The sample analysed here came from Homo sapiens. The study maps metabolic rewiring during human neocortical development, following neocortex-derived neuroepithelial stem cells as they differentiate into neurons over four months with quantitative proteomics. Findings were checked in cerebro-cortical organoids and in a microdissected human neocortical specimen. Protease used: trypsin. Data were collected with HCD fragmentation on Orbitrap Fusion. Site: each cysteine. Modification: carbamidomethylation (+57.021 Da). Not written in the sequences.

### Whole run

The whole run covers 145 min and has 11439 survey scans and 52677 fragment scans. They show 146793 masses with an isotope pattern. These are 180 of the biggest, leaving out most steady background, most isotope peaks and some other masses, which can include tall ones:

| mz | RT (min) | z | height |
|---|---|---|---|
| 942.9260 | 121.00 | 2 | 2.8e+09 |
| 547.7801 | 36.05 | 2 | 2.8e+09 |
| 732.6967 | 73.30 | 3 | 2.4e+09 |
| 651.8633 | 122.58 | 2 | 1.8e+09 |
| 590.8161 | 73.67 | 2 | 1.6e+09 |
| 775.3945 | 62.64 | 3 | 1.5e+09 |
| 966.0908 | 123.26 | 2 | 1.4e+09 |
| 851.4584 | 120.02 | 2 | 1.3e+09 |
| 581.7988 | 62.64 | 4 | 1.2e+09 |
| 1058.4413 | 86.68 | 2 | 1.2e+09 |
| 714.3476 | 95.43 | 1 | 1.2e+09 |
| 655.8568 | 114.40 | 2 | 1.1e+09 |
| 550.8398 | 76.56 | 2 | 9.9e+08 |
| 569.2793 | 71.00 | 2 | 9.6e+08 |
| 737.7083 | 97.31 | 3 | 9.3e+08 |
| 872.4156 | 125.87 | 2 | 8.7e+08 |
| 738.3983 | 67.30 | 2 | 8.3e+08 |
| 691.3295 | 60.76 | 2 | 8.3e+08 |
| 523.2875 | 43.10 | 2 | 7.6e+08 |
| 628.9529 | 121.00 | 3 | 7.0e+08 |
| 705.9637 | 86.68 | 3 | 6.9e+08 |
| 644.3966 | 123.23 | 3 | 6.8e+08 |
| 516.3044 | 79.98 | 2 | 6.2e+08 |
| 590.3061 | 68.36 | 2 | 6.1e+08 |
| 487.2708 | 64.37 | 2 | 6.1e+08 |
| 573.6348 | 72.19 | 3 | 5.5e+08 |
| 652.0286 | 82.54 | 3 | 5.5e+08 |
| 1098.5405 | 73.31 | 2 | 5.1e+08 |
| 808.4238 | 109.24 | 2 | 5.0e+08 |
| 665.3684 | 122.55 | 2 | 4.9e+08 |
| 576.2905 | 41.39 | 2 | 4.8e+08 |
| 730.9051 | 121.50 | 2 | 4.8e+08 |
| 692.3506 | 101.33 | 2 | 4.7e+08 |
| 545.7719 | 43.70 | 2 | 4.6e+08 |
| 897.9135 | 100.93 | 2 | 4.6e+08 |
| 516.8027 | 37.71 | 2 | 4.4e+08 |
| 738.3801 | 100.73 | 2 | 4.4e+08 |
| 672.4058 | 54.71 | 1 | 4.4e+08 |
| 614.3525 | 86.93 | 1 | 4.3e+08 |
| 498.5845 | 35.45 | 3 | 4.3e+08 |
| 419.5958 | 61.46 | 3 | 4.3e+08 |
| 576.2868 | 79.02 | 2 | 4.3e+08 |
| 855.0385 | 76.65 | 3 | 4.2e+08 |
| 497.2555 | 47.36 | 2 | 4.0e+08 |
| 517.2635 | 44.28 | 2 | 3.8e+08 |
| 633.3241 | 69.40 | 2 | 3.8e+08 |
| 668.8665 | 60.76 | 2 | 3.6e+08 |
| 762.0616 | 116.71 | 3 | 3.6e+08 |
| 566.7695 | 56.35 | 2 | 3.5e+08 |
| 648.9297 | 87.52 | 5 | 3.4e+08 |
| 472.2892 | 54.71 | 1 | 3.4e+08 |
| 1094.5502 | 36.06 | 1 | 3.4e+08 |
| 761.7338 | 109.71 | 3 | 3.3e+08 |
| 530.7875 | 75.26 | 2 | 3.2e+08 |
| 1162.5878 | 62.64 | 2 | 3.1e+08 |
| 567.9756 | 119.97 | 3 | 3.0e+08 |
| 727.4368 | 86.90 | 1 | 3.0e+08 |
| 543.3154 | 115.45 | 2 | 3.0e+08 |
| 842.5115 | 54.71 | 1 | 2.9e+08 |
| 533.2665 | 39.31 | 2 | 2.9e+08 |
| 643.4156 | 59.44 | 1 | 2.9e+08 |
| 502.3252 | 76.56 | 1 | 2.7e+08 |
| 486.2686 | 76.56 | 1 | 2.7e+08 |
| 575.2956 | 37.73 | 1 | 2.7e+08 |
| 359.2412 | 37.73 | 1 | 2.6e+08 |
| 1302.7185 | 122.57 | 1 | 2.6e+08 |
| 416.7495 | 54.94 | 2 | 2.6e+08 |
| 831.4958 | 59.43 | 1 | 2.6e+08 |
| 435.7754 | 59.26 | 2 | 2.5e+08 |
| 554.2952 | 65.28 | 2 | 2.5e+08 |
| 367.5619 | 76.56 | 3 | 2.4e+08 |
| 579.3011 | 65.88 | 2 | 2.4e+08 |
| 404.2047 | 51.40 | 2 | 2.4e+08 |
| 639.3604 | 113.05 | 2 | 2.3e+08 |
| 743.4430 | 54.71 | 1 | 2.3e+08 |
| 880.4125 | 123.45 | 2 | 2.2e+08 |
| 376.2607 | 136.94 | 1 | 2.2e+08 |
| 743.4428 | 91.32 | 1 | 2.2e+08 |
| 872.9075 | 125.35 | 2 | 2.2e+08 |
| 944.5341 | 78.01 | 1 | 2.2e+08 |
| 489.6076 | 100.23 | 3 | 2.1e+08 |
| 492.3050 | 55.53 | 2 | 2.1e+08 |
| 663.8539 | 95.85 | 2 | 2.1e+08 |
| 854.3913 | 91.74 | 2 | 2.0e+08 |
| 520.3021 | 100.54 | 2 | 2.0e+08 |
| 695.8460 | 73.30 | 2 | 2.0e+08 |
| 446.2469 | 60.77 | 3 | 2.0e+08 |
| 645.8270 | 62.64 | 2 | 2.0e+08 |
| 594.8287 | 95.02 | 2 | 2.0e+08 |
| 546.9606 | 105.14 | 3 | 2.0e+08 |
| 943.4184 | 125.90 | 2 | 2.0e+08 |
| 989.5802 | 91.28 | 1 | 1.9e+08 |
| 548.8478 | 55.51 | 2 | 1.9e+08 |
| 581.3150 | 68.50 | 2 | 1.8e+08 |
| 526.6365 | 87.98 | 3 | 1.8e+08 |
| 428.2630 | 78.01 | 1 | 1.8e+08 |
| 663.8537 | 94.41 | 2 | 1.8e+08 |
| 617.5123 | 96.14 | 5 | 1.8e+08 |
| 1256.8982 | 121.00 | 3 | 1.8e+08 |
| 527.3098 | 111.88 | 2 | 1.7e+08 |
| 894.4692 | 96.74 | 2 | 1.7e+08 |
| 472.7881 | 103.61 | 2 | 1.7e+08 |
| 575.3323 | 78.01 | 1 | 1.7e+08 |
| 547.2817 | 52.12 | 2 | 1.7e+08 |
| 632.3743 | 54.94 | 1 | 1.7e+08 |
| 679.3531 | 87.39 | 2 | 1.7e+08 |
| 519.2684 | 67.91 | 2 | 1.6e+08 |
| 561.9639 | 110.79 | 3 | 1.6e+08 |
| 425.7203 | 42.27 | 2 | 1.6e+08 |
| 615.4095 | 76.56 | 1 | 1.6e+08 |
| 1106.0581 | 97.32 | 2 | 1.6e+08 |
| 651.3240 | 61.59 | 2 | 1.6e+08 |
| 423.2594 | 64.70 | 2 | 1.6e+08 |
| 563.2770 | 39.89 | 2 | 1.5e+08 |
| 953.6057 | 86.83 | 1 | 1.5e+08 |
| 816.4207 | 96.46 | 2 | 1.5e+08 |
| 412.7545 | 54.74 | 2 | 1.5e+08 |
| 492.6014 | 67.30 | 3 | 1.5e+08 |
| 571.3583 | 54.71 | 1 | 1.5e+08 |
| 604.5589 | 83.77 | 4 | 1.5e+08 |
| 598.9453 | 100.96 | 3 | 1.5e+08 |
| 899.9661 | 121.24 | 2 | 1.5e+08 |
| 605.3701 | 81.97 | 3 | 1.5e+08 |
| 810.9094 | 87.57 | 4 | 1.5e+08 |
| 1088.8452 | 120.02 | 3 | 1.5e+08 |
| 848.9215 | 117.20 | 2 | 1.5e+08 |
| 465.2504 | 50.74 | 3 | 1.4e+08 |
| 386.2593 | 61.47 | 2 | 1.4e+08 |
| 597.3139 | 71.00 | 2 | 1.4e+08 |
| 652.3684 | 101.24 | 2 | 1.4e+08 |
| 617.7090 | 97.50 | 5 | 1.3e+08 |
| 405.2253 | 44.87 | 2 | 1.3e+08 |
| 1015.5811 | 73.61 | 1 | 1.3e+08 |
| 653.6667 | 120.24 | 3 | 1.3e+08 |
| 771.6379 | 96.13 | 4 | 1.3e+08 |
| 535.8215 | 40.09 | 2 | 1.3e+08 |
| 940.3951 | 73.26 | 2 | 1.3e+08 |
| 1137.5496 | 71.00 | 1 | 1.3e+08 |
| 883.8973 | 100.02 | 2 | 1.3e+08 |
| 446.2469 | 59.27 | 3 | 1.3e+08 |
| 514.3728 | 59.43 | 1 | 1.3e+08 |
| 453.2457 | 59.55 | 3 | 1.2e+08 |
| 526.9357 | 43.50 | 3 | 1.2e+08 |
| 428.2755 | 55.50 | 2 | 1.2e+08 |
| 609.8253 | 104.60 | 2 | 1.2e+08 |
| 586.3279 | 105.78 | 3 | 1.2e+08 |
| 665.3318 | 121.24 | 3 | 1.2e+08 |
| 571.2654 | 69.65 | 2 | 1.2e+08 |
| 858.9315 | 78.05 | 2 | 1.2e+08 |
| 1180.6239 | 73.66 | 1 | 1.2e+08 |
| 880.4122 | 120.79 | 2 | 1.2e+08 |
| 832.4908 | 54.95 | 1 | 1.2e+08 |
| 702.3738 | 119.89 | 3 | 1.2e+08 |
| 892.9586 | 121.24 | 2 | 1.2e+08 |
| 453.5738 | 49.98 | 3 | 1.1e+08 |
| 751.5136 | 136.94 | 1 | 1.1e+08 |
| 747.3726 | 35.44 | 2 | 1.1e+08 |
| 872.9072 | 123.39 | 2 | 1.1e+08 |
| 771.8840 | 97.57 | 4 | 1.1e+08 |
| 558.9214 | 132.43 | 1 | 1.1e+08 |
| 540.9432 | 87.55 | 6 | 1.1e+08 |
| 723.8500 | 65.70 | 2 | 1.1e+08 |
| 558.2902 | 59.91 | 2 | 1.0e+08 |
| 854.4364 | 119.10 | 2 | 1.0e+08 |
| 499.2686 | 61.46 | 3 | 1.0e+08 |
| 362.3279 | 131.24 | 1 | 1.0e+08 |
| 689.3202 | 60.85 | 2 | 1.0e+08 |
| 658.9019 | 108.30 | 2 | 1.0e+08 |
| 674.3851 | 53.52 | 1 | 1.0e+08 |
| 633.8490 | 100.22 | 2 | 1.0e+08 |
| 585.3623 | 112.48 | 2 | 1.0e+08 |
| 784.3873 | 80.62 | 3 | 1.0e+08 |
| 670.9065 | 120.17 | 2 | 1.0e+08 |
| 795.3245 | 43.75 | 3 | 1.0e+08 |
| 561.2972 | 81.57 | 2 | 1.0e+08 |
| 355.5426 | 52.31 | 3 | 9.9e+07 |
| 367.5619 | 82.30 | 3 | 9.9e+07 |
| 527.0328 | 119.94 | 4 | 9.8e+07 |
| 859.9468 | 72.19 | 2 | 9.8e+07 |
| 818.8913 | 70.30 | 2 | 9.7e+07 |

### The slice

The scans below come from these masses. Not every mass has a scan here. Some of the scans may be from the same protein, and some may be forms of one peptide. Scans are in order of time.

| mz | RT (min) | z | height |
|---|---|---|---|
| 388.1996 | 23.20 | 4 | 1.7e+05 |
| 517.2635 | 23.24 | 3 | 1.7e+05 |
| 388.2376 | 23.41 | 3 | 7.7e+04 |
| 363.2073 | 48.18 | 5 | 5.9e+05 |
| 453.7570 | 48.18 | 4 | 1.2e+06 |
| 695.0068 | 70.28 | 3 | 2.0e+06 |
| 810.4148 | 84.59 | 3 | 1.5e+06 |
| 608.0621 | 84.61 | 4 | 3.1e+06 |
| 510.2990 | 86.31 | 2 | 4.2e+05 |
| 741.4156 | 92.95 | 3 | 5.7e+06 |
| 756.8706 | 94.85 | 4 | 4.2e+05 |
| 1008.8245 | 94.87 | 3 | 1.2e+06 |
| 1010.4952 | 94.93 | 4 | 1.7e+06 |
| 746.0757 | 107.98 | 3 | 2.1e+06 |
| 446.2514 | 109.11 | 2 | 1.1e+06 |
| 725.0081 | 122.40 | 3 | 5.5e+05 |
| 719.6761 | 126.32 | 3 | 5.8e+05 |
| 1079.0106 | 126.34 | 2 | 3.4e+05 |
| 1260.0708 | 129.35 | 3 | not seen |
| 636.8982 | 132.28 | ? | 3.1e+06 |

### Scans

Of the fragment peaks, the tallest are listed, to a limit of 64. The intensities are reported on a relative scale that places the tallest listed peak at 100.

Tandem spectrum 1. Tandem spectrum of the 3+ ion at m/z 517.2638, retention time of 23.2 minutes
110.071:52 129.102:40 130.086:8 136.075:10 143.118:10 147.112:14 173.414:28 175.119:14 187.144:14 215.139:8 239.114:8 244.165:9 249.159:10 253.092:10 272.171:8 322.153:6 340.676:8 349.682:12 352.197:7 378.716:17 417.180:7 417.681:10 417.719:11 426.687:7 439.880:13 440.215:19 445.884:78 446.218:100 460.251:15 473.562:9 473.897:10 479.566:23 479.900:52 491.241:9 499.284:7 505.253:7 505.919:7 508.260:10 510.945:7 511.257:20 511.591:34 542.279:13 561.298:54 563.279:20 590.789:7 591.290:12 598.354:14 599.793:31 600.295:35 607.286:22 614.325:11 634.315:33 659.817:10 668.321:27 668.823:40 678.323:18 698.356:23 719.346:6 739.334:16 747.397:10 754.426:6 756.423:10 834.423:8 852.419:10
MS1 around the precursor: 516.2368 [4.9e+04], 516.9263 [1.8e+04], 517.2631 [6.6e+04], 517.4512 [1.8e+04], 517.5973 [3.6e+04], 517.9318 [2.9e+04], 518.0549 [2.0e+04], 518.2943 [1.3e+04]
Candidate sequences:
1. LTHDASNIHTSTPR 0.99
Ion assignments:
110.071,H immonium
175.119,y1
187.144,a2
215.139,b2
272.171,y2
340.676,y6-18^2+
349.682,y6^2+
352.197,b3
445.884,y12^3+
446.218,y12^3+ 13C
460.251,y4
479.566,y13^3+
511.257,parent-18^3+
511.591,parent-17^3+
542.279,y10^2+
561.298,y5
590.789,y11-18^2+
599.793,y11^2+
600.295,y11^2+ 13C
607.286,b6-18
668.321,y12^2+
668.823,y12^2+ 13C
698.356,y6
739.334,b7
852.419,b8

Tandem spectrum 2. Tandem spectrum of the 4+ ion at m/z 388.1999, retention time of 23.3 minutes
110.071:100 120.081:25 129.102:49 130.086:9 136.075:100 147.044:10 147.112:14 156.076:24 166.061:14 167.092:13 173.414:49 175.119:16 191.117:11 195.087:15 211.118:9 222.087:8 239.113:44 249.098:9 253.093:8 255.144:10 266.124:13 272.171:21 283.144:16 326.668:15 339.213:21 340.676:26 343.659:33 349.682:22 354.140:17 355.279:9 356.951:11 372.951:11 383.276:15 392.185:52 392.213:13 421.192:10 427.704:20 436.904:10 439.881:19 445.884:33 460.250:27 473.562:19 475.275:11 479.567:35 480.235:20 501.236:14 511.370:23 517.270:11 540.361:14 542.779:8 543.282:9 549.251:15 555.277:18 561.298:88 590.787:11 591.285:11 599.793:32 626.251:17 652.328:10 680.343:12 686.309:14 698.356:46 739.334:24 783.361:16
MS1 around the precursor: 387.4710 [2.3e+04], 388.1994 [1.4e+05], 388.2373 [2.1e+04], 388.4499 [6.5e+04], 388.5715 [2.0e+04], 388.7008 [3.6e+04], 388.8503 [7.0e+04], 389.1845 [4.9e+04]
Same neutral mass as scan 1, at another charge and at about the same time. Shared peaks include that scan's y2, y4, y5, y6, y6^2+, y11^2+, y12^3+ and y13^3+.
Candidate sequences:
1. LTHDASNIHTSTPR 0.99
Ion assignments:
110.071,H immonium
175.119,y1
255.144,y2-17
272.171,y2
340.676,y6-18^2+
349.682,y6^2+
354.140,int. THD
445.884,y12^3+
460.250,y4
479.567,y13^3+
543.282,y5-18
561.298,y5
590.787,y11-18^2+
591.285,y11-17^2+
599.793,y11^2+
680.343,y6-18
698.356,y6
739.334,b7
Likely interfering peptide: RLLKPYTGSK/3 at m/z 388.24, with y1 147.112, b3 383.276, y4 392.213, b4 511.370, y5 555.277, y6 652.328

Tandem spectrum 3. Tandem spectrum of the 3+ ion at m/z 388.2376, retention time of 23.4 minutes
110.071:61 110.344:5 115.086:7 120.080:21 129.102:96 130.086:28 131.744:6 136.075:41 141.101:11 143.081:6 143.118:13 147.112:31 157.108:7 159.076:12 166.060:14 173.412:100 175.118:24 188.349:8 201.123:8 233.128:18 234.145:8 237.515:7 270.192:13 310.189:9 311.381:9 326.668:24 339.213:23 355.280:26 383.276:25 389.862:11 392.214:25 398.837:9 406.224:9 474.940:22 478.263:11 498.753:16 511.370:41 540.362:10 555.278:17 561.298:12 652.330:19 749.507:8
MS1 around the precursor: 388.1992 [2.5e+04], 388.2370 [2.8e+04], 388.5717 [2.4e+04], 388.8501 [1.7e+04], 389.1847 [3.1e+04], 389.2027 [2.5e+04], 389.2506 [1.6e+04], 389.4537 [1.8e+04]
Candidate sequences:
1. RLLKPYTGSK 0.99
Ion assignments:
129.102,y1-18
130.086,y1-17
136.075,Y immonium
147.112,y1
234.145,y2
270.192,b2
326.668,y6^2+
355.280,a3
383.276,b3
392.214,y4
511.370,b4
555.278,y5
652.330,y6

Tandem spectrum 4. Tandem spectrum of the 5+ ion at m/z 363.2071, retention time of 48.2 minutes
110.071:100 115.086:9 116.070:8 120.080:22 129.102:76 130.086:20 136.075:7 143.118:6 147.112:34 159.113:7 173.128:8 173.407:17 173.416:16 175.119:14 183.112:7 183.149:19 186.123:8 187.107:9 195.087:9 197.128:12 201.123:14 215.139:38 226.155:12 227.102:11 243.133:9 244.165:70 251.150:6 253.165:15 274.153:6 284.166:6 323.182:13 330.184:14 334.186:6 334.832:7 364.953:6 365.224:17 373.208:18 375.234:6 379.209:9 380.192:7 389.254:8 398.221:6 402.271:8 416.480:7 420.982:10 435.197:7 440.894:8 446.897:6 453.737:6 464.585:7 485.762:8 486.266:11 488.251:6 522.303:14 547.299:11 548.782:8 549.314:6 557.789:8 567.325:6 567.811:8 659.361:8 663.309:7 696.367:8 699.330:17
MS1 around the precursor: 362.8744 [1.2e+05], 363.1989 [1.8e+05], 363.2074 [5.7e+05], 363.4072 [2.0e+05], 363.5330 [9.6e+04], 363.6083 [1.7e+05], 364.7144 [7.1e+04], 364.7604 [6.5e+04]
Candidate sequences:
1. IELHGKPIEVEHSVPK 0.99
Ion assignments:
110.071,H immonium
129.102,y1-18
130.086,y1-17
147.112,y1
215.139,a2
226.155,y2-18
243.133,b2
244.165,y2
284.166,y5^2+
323.182,int. HGK
380.192,int. ELH
398.221,y7^2+
453.737,y8-18^2+
486.266,y13^3+
549.314,y5-18
567.325,y5
567.811,y10^2+
696.367,y6

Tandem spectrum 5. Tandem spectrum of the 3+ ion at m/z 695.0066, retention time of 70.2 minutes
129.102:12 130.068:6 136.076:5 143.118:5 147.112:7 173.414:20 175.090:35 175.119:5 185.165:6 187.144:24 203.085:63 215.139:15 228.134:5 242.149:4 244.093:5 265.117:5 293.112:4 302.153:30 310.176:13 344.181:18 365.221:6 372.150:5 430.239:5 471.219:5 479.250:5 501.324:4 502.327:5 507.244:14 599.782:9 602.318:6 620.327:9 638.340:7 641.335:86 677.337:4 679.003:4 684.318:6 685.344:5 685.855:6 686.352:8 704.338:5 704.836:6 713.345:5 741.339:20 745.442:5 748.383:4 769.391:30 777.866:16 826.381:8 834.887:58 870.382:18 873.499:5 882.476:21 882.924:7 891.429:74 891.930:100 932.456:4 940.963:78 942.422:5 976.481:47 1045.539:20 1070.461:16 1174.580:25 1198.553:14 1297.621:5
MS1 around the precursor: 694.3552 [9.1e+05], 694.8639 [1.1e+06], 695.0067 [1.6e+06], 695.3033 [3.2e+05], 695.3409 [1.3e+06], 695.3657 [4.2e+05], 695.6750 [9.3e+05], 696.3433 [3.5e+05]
Candidate sequences:
1. MAVLNEQVKEAEGSSAEYK 0.99
Ion assignments:
129.102,y1-18
136.076,Y immonium
147.112,y1
175.090,a2
203.085,b2
228.134,int. LN
244.093,int. NE
265.117,int. EY-28
293.112,int. EY
302.153,b3
310.176,y2
372.150,int. NEQ
471.219,int. NEQV
599.782,y11^2+
684.318,y6
704.338,y13-18^2+
704.836,y13-17^2+
713.345,y13^2+
741.339,y7
777.866,y14^2+
826.381,y15-17^2+
834.887,y15^2+
870.382,y8
882.924,y16-17^2+
891.429,y16^2+
891.930,y16^2+ 13C
932.456,y17-17^2+
940.963,y17^2+
976.481,y18^2+
1070.461,y10
1198.553,y11
1297.621,y12

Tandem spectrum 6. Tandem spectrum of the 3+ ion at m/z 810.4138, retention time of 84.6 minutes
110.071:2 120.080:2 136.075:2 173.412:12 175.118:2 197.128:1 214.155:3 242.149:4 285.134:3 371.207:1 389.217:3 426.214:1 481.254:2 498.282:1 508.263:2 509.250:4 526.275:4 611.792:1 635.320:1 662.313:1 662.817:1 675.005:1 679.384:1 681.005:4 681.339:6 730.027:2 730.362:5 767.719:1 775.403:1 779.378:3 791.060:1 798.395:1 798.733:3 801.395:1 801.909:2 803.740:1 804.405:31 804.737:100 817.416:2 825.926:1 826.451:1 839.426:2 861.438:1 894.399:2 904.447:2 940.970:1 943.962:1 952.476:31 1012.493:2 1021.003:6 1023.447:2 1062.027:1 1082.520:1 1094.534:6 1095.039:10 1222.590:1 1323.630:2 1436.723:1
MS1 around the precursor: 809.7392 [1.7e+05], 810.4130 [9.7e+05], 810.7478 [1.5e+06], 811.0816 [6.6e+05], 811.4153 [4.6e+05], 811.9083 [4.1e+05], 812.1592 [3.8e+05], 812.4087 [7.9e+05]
Candidate sequences:
1. QLFHPEQLITGK[+14.0157]EDAANNYAR 0.85
Ion assignments:
110.071,H immonium
120.080,F immonium
136.075,Y immonium
175.118,y1
214.155,a2
242.149,b2
285.134,int. FH
371.207,b3-18
389.217,b3
498.282,a4
508.263,b4-18
509.250,b4-17
526.275,b4
611.792,y11^2+
662.313,y12^2+
662.817,y12^2+ 13C
681.005,y18^3+
681.339,y18^3+ 13C
730.027,y19^3+
767.719,y20^3+
775.403,y14^2+
779.378,y7
804.405,parent-18^3+
804.737,parent-17^3+
817.416,b14-17^2+
825.926,b14^2+
839.426,y15^2+
861.438,b15^2+
894.399,y8
943.962,y17-17^2+
952.476,y17^2+
1012.493,y18-17^2+
1021.003,y18^2+
1023.447,y9
1094.534,y19^2+
1095.039,y19^2+ 13C
1222.590,y11
1323.630,y12
1436.723,y13

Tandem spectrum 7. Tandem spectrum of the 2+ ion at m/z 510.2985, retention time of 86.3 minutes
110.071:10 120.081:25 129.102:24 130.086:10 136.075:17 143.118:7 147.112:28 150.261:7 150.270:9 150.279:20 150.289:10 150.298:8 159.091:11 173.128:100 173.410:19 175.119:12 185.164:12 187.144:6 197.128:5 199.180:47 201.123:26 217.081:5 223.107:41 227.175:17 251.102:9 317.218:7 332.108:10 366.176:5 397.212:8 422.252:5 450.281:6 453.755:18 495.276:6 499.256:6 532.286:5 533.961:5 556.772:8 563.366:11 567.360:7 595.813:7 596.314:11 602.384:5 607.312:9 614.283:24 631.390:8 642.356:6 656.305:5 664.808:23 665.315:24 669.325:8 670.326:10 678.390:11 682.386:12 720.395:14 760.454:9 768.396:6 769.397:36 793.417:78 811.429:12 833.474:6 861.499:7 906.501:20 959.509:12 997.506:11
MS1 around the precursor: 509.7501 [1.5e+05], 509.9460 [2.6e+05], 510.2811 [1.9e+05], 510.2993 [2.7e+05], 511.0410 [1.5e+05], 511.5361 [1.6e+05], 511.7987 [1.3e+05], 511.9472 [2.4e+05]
Candidate sequences:
1. LLDDLFRK 0.99
Ion assignments:
120.081,F immonium
129.102,y1-18
130.086,y1-17
147.112,y1
199.180,a2
227.175,b2
397.212,y6^2+
450.281,y3
453.755,y7^2+
532.286,int. DLFR
563.366,y4
678.390,y5
793.417,y6
906.501,y7

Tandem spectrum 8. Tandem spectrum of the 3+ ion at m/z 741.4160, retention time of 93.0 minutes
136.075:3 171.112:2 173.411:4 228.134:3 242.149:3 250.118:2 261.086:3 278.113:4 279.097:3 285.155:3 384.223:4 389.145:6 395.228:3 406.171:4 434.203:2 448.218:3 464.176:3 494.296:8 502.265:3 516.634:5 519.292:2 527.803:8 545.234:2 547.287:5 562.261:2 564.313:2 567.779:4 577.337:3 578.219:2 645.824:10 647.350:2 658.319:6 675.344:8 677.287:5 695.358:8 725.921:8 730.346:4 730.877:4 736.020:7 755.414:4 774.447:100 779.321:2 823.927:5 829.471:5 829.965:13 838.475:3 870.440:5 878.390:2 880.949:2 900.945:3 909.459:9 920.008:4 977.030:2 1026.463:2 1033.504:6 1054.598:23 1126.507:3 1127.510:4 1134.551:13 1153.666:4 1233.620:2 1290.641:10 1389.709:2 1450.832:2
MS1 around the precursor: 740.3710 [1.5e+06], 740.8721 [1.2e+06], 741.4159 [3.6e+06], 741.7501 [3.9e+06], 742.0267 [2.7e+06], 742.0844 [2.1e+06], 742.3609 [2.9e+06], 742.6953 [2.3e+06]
Candidate sequences:
1. VGINYQPPTVVPGGDLAK[+14.0157]VQR 0.30
Ion assignments:
136.075,Y immonium
171.112,int. GI
228.134,int. IN
250.118,int. NY-28
278.113,int. NY
285.155,int. GIN
384.223,b4
395.228,int. PPTV
406.171,int. NYQ
448.218,int. GINY
494.296,int. PPTVV
519.292,y10-17^2+
527.803,y10^2+
547.287,b5
577.337,y11^2+
647.350,a6
658.319,b6-17
675.344,b6
725.921,y14^2+
774.447,y15^2+
829.471,y16-18^2+
829.965,y16-17^2+
838.475,y16^2+
920.008,y17^2+
977.030,y18^2+
1054.598,y10
1153.666,y11
1450.832,y14

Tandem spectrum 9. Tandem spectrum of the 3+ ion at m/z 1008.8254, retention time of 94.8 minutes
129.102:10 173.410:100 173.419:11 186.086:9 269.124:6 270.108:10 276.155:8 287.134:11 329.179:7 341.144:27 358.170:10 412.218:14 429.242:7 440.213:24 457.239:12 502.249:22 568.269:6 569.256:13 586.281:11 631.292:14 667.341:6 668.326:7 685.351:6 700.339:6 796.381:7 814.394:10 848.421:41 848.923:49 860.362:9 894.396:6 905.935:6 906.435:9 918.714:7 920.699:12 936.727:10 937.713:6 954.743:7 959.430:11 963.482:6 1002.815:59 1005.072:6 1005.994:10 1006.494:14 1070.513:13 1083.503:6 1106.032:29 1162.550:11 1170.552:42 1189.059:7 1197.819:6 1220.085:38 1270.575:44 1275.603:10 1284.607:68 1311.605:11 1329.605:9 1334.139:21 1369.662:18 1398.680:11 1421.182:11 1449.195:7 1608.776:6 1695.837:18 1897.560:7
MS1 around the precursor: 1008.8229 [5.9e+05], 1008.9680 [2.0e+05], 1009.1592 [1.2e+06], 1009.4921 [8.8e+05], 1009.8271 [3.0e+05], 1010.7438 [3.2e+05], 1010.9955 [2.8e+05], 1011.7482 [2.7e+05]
Candidate sequences:
1. QGTAVEVEAESLDPTVKPVDVGGDEPEEK 0.99
Ion assignments:
129.102,y1-18
186.086,b2
269.124,b3-18
270.108,b3-17
276.155,y2
287.134,b3
329.179,int. GTAV
341.144,b4-17
358.170,b4
429.242,a5
440.213,b5-17
457.239,b5
502.249,y4
568.269,b6-18
569.256,b6-17
586.281,b6
631.292,y5
667.341,b7-18
668.326,b7-17
685.351,b7
796.381,b8-18
814.394,b8
848.421,y16^2+
848.923,y16^2+ 13C
860.362,y8
905.935,y17^2+
906.435,y17^2+ 13C
959.430,y9
1002.815,parent-18^3+
1005.994,y19^2+
1006.494,y19^2+ 13C
1070.513,y20^2+
1106.032,y21^2+
1170.552,y22^2+
1189.059,b24-17^2+
1220.085,y23^2+
1270.575,y12
1275.603,y24-18^2+
1284.607,y24^2+
1311.605,b13-18
1329.605,b13
1334.139,y25^2+
1369.662,y26^2+
1398.680,y13
1608.776,b16-18
1695.837,y16

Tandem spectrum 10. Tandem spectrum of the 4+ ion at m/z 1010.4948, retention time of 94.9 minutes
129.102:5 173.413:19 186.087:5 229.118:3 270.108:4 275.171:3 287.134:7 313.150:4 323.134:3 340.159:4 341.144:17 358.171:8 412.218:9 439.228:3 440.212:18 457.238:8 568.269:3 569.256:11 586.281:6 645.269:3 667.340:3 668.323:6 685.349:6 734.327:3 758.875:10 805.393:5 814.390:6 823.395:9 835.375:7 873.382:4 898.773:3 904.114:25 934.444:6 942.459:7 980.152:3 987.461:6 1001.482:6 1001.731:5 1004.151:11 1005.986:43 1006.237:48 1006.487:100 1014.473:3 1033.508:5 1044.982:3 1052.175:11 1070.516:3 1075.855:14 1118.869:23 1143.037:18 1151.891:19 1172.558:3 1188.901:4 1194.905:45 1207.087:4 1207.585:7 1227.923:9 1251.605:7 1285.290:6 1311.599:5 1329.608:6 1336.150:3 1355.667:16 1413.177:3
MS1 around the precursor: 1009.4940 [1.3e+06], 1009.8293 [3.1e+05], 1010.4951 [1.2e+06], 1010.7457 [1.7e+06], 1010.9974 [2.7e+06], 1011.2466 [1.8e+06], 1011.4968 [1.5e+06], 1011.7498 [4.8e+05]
Against scan 9, this peptide measures about 1014.50 Da heavier. The peaks in common include scan 9's b2, b3, b4, b5, b6, b7, b8 and b13. Moved by the same mass, divided by the ion's charge: that scan's y16^2+ to 1355.667 (y26^2+ here), y17^2+ to 1413.177 (y27^2+ here).
Candidate sequences:
1. QGTAVEVEAESLDPTVKPVDVGGDEPEEKVVTSENEAGK 0.99
Ion assignments:
129.102,y1-18
186.087,b2
229.118,int. VE
270.108,b3-17
275.171,y3
287.134,b3
340.159,b4-18
341.144,b4-17
358.171,b4
439.228,b5-18
440.212,b5-17
457.238,b5
568.269,b6-18
569.256,b6-17
586.281,b6
667.340,b7-18
668.323,b7-17
685.349,b7
734.327,y7
758.875,y14^2+
814.390,b8
823.395,y15^2+
835.375,y8
904.114,y26^3+
934.444,y9
942.459,y27^3+
980.152,y28^3+
987.461,y19^2+
1005.986,parent-18^4+
1006.237,parent-17^4+
1006.487,parent-17^4+ 13C
1014.473,b10
1033.508,y10
1044.982,y20^2+
1052.175,y30^3+
1075.855,y31^3+
1118.869,y32^3+
1143.037,y22^2+
1151.891,y33^3+
1194.905,y34^3+
1207.087,y23^2+
1207.585,y23^2+ 13C
1227.923,y35^3+
1251.605,y36^3+
1285.290,y37^3+
1311.599,b13-18
1329.608,b13
1355.667,y26^2+
1413.177,y27^2+

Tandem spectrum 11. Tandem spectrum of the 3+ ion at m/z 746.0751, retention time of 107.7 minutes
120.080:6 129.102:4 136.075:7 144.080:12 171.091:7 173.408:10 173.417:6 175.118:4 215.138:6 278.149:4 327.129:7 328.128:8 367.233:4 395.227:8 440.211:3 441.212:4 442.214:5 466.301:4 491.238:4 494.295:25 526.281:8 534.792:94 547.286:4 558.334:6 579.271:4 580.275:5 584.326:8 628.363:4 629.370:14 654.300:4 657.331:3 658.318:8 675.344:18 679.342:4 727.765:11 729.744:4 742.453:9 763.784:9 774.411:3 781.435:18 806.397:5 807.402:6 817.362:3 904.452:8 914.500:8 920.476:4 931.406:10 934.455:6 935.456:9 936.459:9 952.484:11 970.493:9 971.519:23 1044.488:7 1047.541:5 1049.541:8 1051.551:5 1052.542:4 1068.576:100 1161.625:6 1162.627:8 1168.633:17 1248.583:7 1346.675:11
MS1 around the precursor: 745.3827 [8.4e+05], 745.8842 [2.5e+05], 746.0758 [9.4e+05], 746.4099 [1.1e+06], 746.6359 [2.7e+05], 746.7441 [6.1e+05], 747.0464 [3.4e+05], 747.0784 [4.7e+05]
Candidate sequences:
1. VGINYQPPTVVPGGDLAK[+27.9949]VQR 0.90
Ion assignments:
129.102,a2
136.075,Y immonium
175.118,y1
327.129,int. PGGD
395.227,int. PPTV
440.211,int. PGGDL
494.295,int. PPTVV
526.281,y10-17^2+
534.792,y10^2+
547.286,b5
558.334,y4
584.326,y11^2+
629.370,y5
657.331,b6-18
658.318,b6-17
675.344,b6
742.453,y6
781.435,y15^2+
914.500,y8
952.484,b9-18
970.493,b9
971.519,y9
1051.551,b10-18
1052.542,b10-17
1068.576,y10
1168.633,b11

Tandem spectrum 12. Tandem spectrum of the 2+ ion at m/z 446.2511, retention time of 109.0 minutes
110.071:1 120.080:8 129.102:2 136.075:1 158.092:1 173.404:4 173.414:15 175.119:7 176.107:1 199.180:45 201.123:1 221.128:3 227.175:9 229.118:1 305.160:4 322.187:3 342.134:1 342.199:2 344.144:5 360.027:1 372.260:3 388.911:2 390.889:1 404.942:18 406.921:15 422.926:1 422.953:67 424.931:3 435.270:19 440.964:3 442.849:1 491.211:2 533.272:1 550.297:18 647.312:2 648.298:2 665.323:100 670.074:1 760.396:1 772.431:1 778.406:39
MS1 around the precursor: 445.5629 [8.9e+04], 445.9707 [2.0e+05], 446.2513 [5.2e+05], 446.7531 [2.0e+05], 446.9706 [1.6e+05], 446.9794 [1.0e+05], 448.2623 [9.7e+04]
Against scan 7, this peptide measures about 128.09 Da lighter. The peaks in common include that scan's b2. Shifted by that mass: scan 7's y3 to 322.187 (y2 here), y4 to 435.270 (y3 here), y5 to 550.297 (y4 here), y6 to 665.323 (y5 here), y7 to 778.406 (y6 here).
Candidate sequences:
1. LLDDLFR 0.99
Ion assignments:
120.080,F immonium
158.092,y1-17
175.119,y1
199.180,a2
201.123,int. LD-28
227.175,b2
229.118,int. LD
305.160,y2-17
322.187,y2
342.199,b3
344.144,int. LDD
435.270,y3
491.211,int. DDLF
533.272,y4-17
550.297,y4
647.312,y5-18
648.298,y5-17
665.323,y5
760.396,y6-18
778.406,y6

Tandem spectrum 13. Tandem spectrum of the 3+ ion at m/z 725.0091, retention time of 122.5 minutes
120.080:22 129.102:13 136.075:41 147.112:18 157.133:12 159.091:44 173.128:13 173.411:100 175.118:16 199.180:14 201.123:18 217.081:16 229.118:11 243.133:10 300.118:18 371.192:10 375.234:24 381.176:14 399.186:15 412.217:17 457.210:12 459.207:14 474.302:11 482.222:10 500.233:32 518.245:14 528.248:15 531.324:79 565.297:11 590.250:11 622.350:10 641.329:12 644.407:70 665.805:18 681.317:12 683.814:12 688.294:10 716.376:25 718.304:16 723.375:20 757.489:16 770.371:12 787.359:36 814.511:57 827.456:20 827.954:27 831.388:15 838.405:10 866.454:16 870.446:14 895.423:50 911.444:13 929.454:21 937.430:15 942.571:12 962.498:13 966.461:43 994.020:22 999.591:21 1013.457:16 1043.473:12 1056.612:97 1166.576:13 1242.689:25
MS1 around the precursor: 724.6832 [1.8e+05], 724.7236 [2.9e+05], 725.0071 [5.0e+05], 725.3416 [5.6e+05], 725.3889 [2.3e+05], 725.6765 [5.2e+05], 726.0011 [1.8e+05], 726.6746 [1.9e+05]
Candidate sequences:
1. TDLEMQIESLNEELAYM[+15.9949]K 0.90
Ion assignments:
129.102,y1-18
136.075,Y immonium
147.112,y1
217.081,b2
457.210,y3
459.207,b4
528.248,y4
590.250,b5
641.329,y5
718.304,b6
770.371,y6
831.388,b7
1013.457,y8

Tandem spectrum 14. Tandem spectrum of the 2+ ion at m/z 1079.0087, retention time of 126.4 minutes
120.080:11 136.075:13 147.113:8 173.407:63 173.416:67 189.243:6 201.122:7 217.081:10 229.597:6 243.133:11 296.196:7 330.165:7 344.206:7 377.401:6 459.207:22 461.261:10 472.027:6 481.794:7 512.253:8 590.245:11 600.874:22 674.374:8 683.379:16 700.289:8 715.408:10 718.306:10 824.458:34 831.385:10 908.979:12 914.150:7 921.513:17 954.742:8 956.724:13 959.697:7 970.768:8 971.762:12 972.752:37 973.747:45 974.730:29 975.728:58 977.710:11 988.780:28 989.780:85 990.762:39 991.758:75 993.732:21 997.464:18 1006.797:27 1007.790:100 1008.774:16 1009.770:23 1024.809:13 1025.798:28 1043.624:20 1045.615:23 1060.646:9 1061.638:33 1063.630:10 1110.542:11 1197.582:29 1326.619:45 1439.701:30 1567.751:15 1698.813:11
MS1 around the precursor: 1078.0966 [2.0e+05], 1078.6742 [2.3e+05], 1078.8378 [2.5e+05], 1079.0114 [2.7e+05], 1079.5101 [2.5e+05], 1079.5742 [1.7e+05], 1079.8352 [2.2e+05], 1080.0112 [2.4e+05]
Compared with scan 13, this peptide measures about 16.00 Da lighter. Recurring here: scan 13's b2, b4, b5, b6, b7 and y1. Shifted by that mass: scan 13's y4 to 512.253, y8 to 997.464.
Candidate sequences:
1. TDLEMQIESLNEELAYMK 0.99
Ion assignments:
136.075,Y immonium
147.113,y1
217.081,b2
330.165,b3
459.207,b4
512.253,y4
590.245,b5
700.289,b6-18
718.306,b6
831.385,b7
997.464,y8
1110.542,y9
1197.582,y10
1326.619,y11
1439.701,y12
1567.751,y13
1698.813,y14

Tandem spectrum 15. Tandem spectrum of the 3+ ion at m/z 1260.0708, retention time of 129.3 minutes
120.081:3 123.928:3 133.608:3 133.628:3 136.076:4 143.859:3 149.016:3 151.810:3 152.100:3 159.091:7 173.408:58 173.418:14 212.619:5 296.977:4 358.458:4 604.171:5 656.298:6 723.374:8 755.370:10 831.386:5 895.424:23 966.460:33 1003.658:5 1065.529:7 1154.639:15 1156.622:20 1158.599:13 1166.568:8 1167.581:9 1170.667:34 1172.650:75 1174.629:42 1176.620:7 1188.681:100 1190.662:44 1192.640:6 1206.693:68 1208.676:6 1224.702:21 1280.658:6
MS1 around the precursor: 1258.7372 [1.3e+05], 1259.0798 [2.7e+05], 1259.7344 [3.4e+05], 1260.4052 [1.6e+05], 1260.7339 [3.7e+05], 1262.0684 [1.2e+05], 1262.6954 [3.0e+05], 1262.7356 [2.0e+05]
Candidate sequences: unidentified

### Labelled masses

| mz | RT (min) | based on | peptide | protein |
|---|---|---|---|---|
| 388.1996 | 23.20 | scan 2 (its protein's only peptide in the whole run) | LTHDASNIHTSTPR | WDR47 (rests on one peptide) |
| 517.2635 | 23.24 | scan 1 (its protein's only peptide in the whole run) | LTHDASNIHTSTPR | WDR47 (rests on one peptide) |
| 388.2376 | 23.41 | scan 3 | RLLKPYTGSK | MSH6 |
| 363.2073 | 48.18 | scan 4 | IELHGKPIEVEHSVPK | IGF2BP3 |
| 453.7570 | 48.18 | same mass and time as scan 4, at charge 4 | IELHGKPIEVEHSVPK | IGF2BP3 |
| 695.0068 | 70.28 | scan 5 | MAVLNEQVKEAEGSSAEYK | NASP |
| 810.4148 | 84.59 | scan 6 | QLFHPEQLITGK[+14.0157]EDAANNYAR | TUBA1A (or a close relative) |
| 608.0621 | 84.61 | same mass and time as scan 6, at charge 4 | QLFHPEQLITGK[+14.0157]EDAANNYAR | TUBA1A (or a close relative) |
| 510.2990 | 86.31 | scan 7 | LLDDLFRK | ACIN1 |
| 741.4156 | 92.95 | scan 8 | VGINYQPPTVVPGGDLAK[+14.0157]VQR (only a guess) | TUBA1A (or a close relative), if the peptide is right |
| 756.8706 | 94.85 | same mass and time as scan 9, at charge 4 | QGTAVEVEAESLDPTVKPVDVGGDEPEEK | NASP |
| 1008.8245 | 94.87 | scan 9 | QGTAVEVEAESLDPTVKPVDVGGDEPEEK | NASP |
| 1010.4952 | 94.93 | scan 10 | QGTAVEVEAESLDPTVKPVDVGGDEPEEKVVTSENEAGK | NASP |
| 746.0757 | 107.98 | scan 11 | VGINYQPPTVVPGGDLAK[+27.9949]VQR | TUBA1A (or a close relative) |
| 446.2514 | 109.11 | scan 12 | LLDDLFR | ACIN1 |
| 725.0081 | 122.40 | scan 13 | TDLEMQIESLNEELAYM[+15.9949]K | KRT13 (or a close relative), a contaminant |
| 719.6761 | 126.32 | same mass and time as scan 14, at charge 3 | TDLEMQIESLNEELAYMK | KRT13 (or a close relative), a contaminant |
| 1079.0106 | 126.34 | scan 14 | TDLEMQIESLNEELAYMK | KRT13 (or a close relative), a contaminant |
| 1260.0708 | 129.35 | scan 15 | unassigned | - |
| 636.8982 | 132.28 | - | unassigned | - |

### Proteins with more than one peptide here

- Scans 5, 9 and 10: 3 peptides of Nuclear autoantigenic sperm protein (NASP, P49321). These scans cover residues 289-327 and 618-636 of its 788 residues.
- Scans 6 and 11: 2 peptides of Tubulin alpha-1A chain (TUBA1A, Q71U36). These scans cover residues 85-105 and 353-373 of its 451 residues. Each could also come from a close relative. Scan 8 may belong here too.
- Scans 7 and 12: 2 peptides of Apoptotic chromatin condensation inducer in the nucleus (ACIN1, Q9UKV3). These scans cover residues 1210-1217 of its 1341 residues.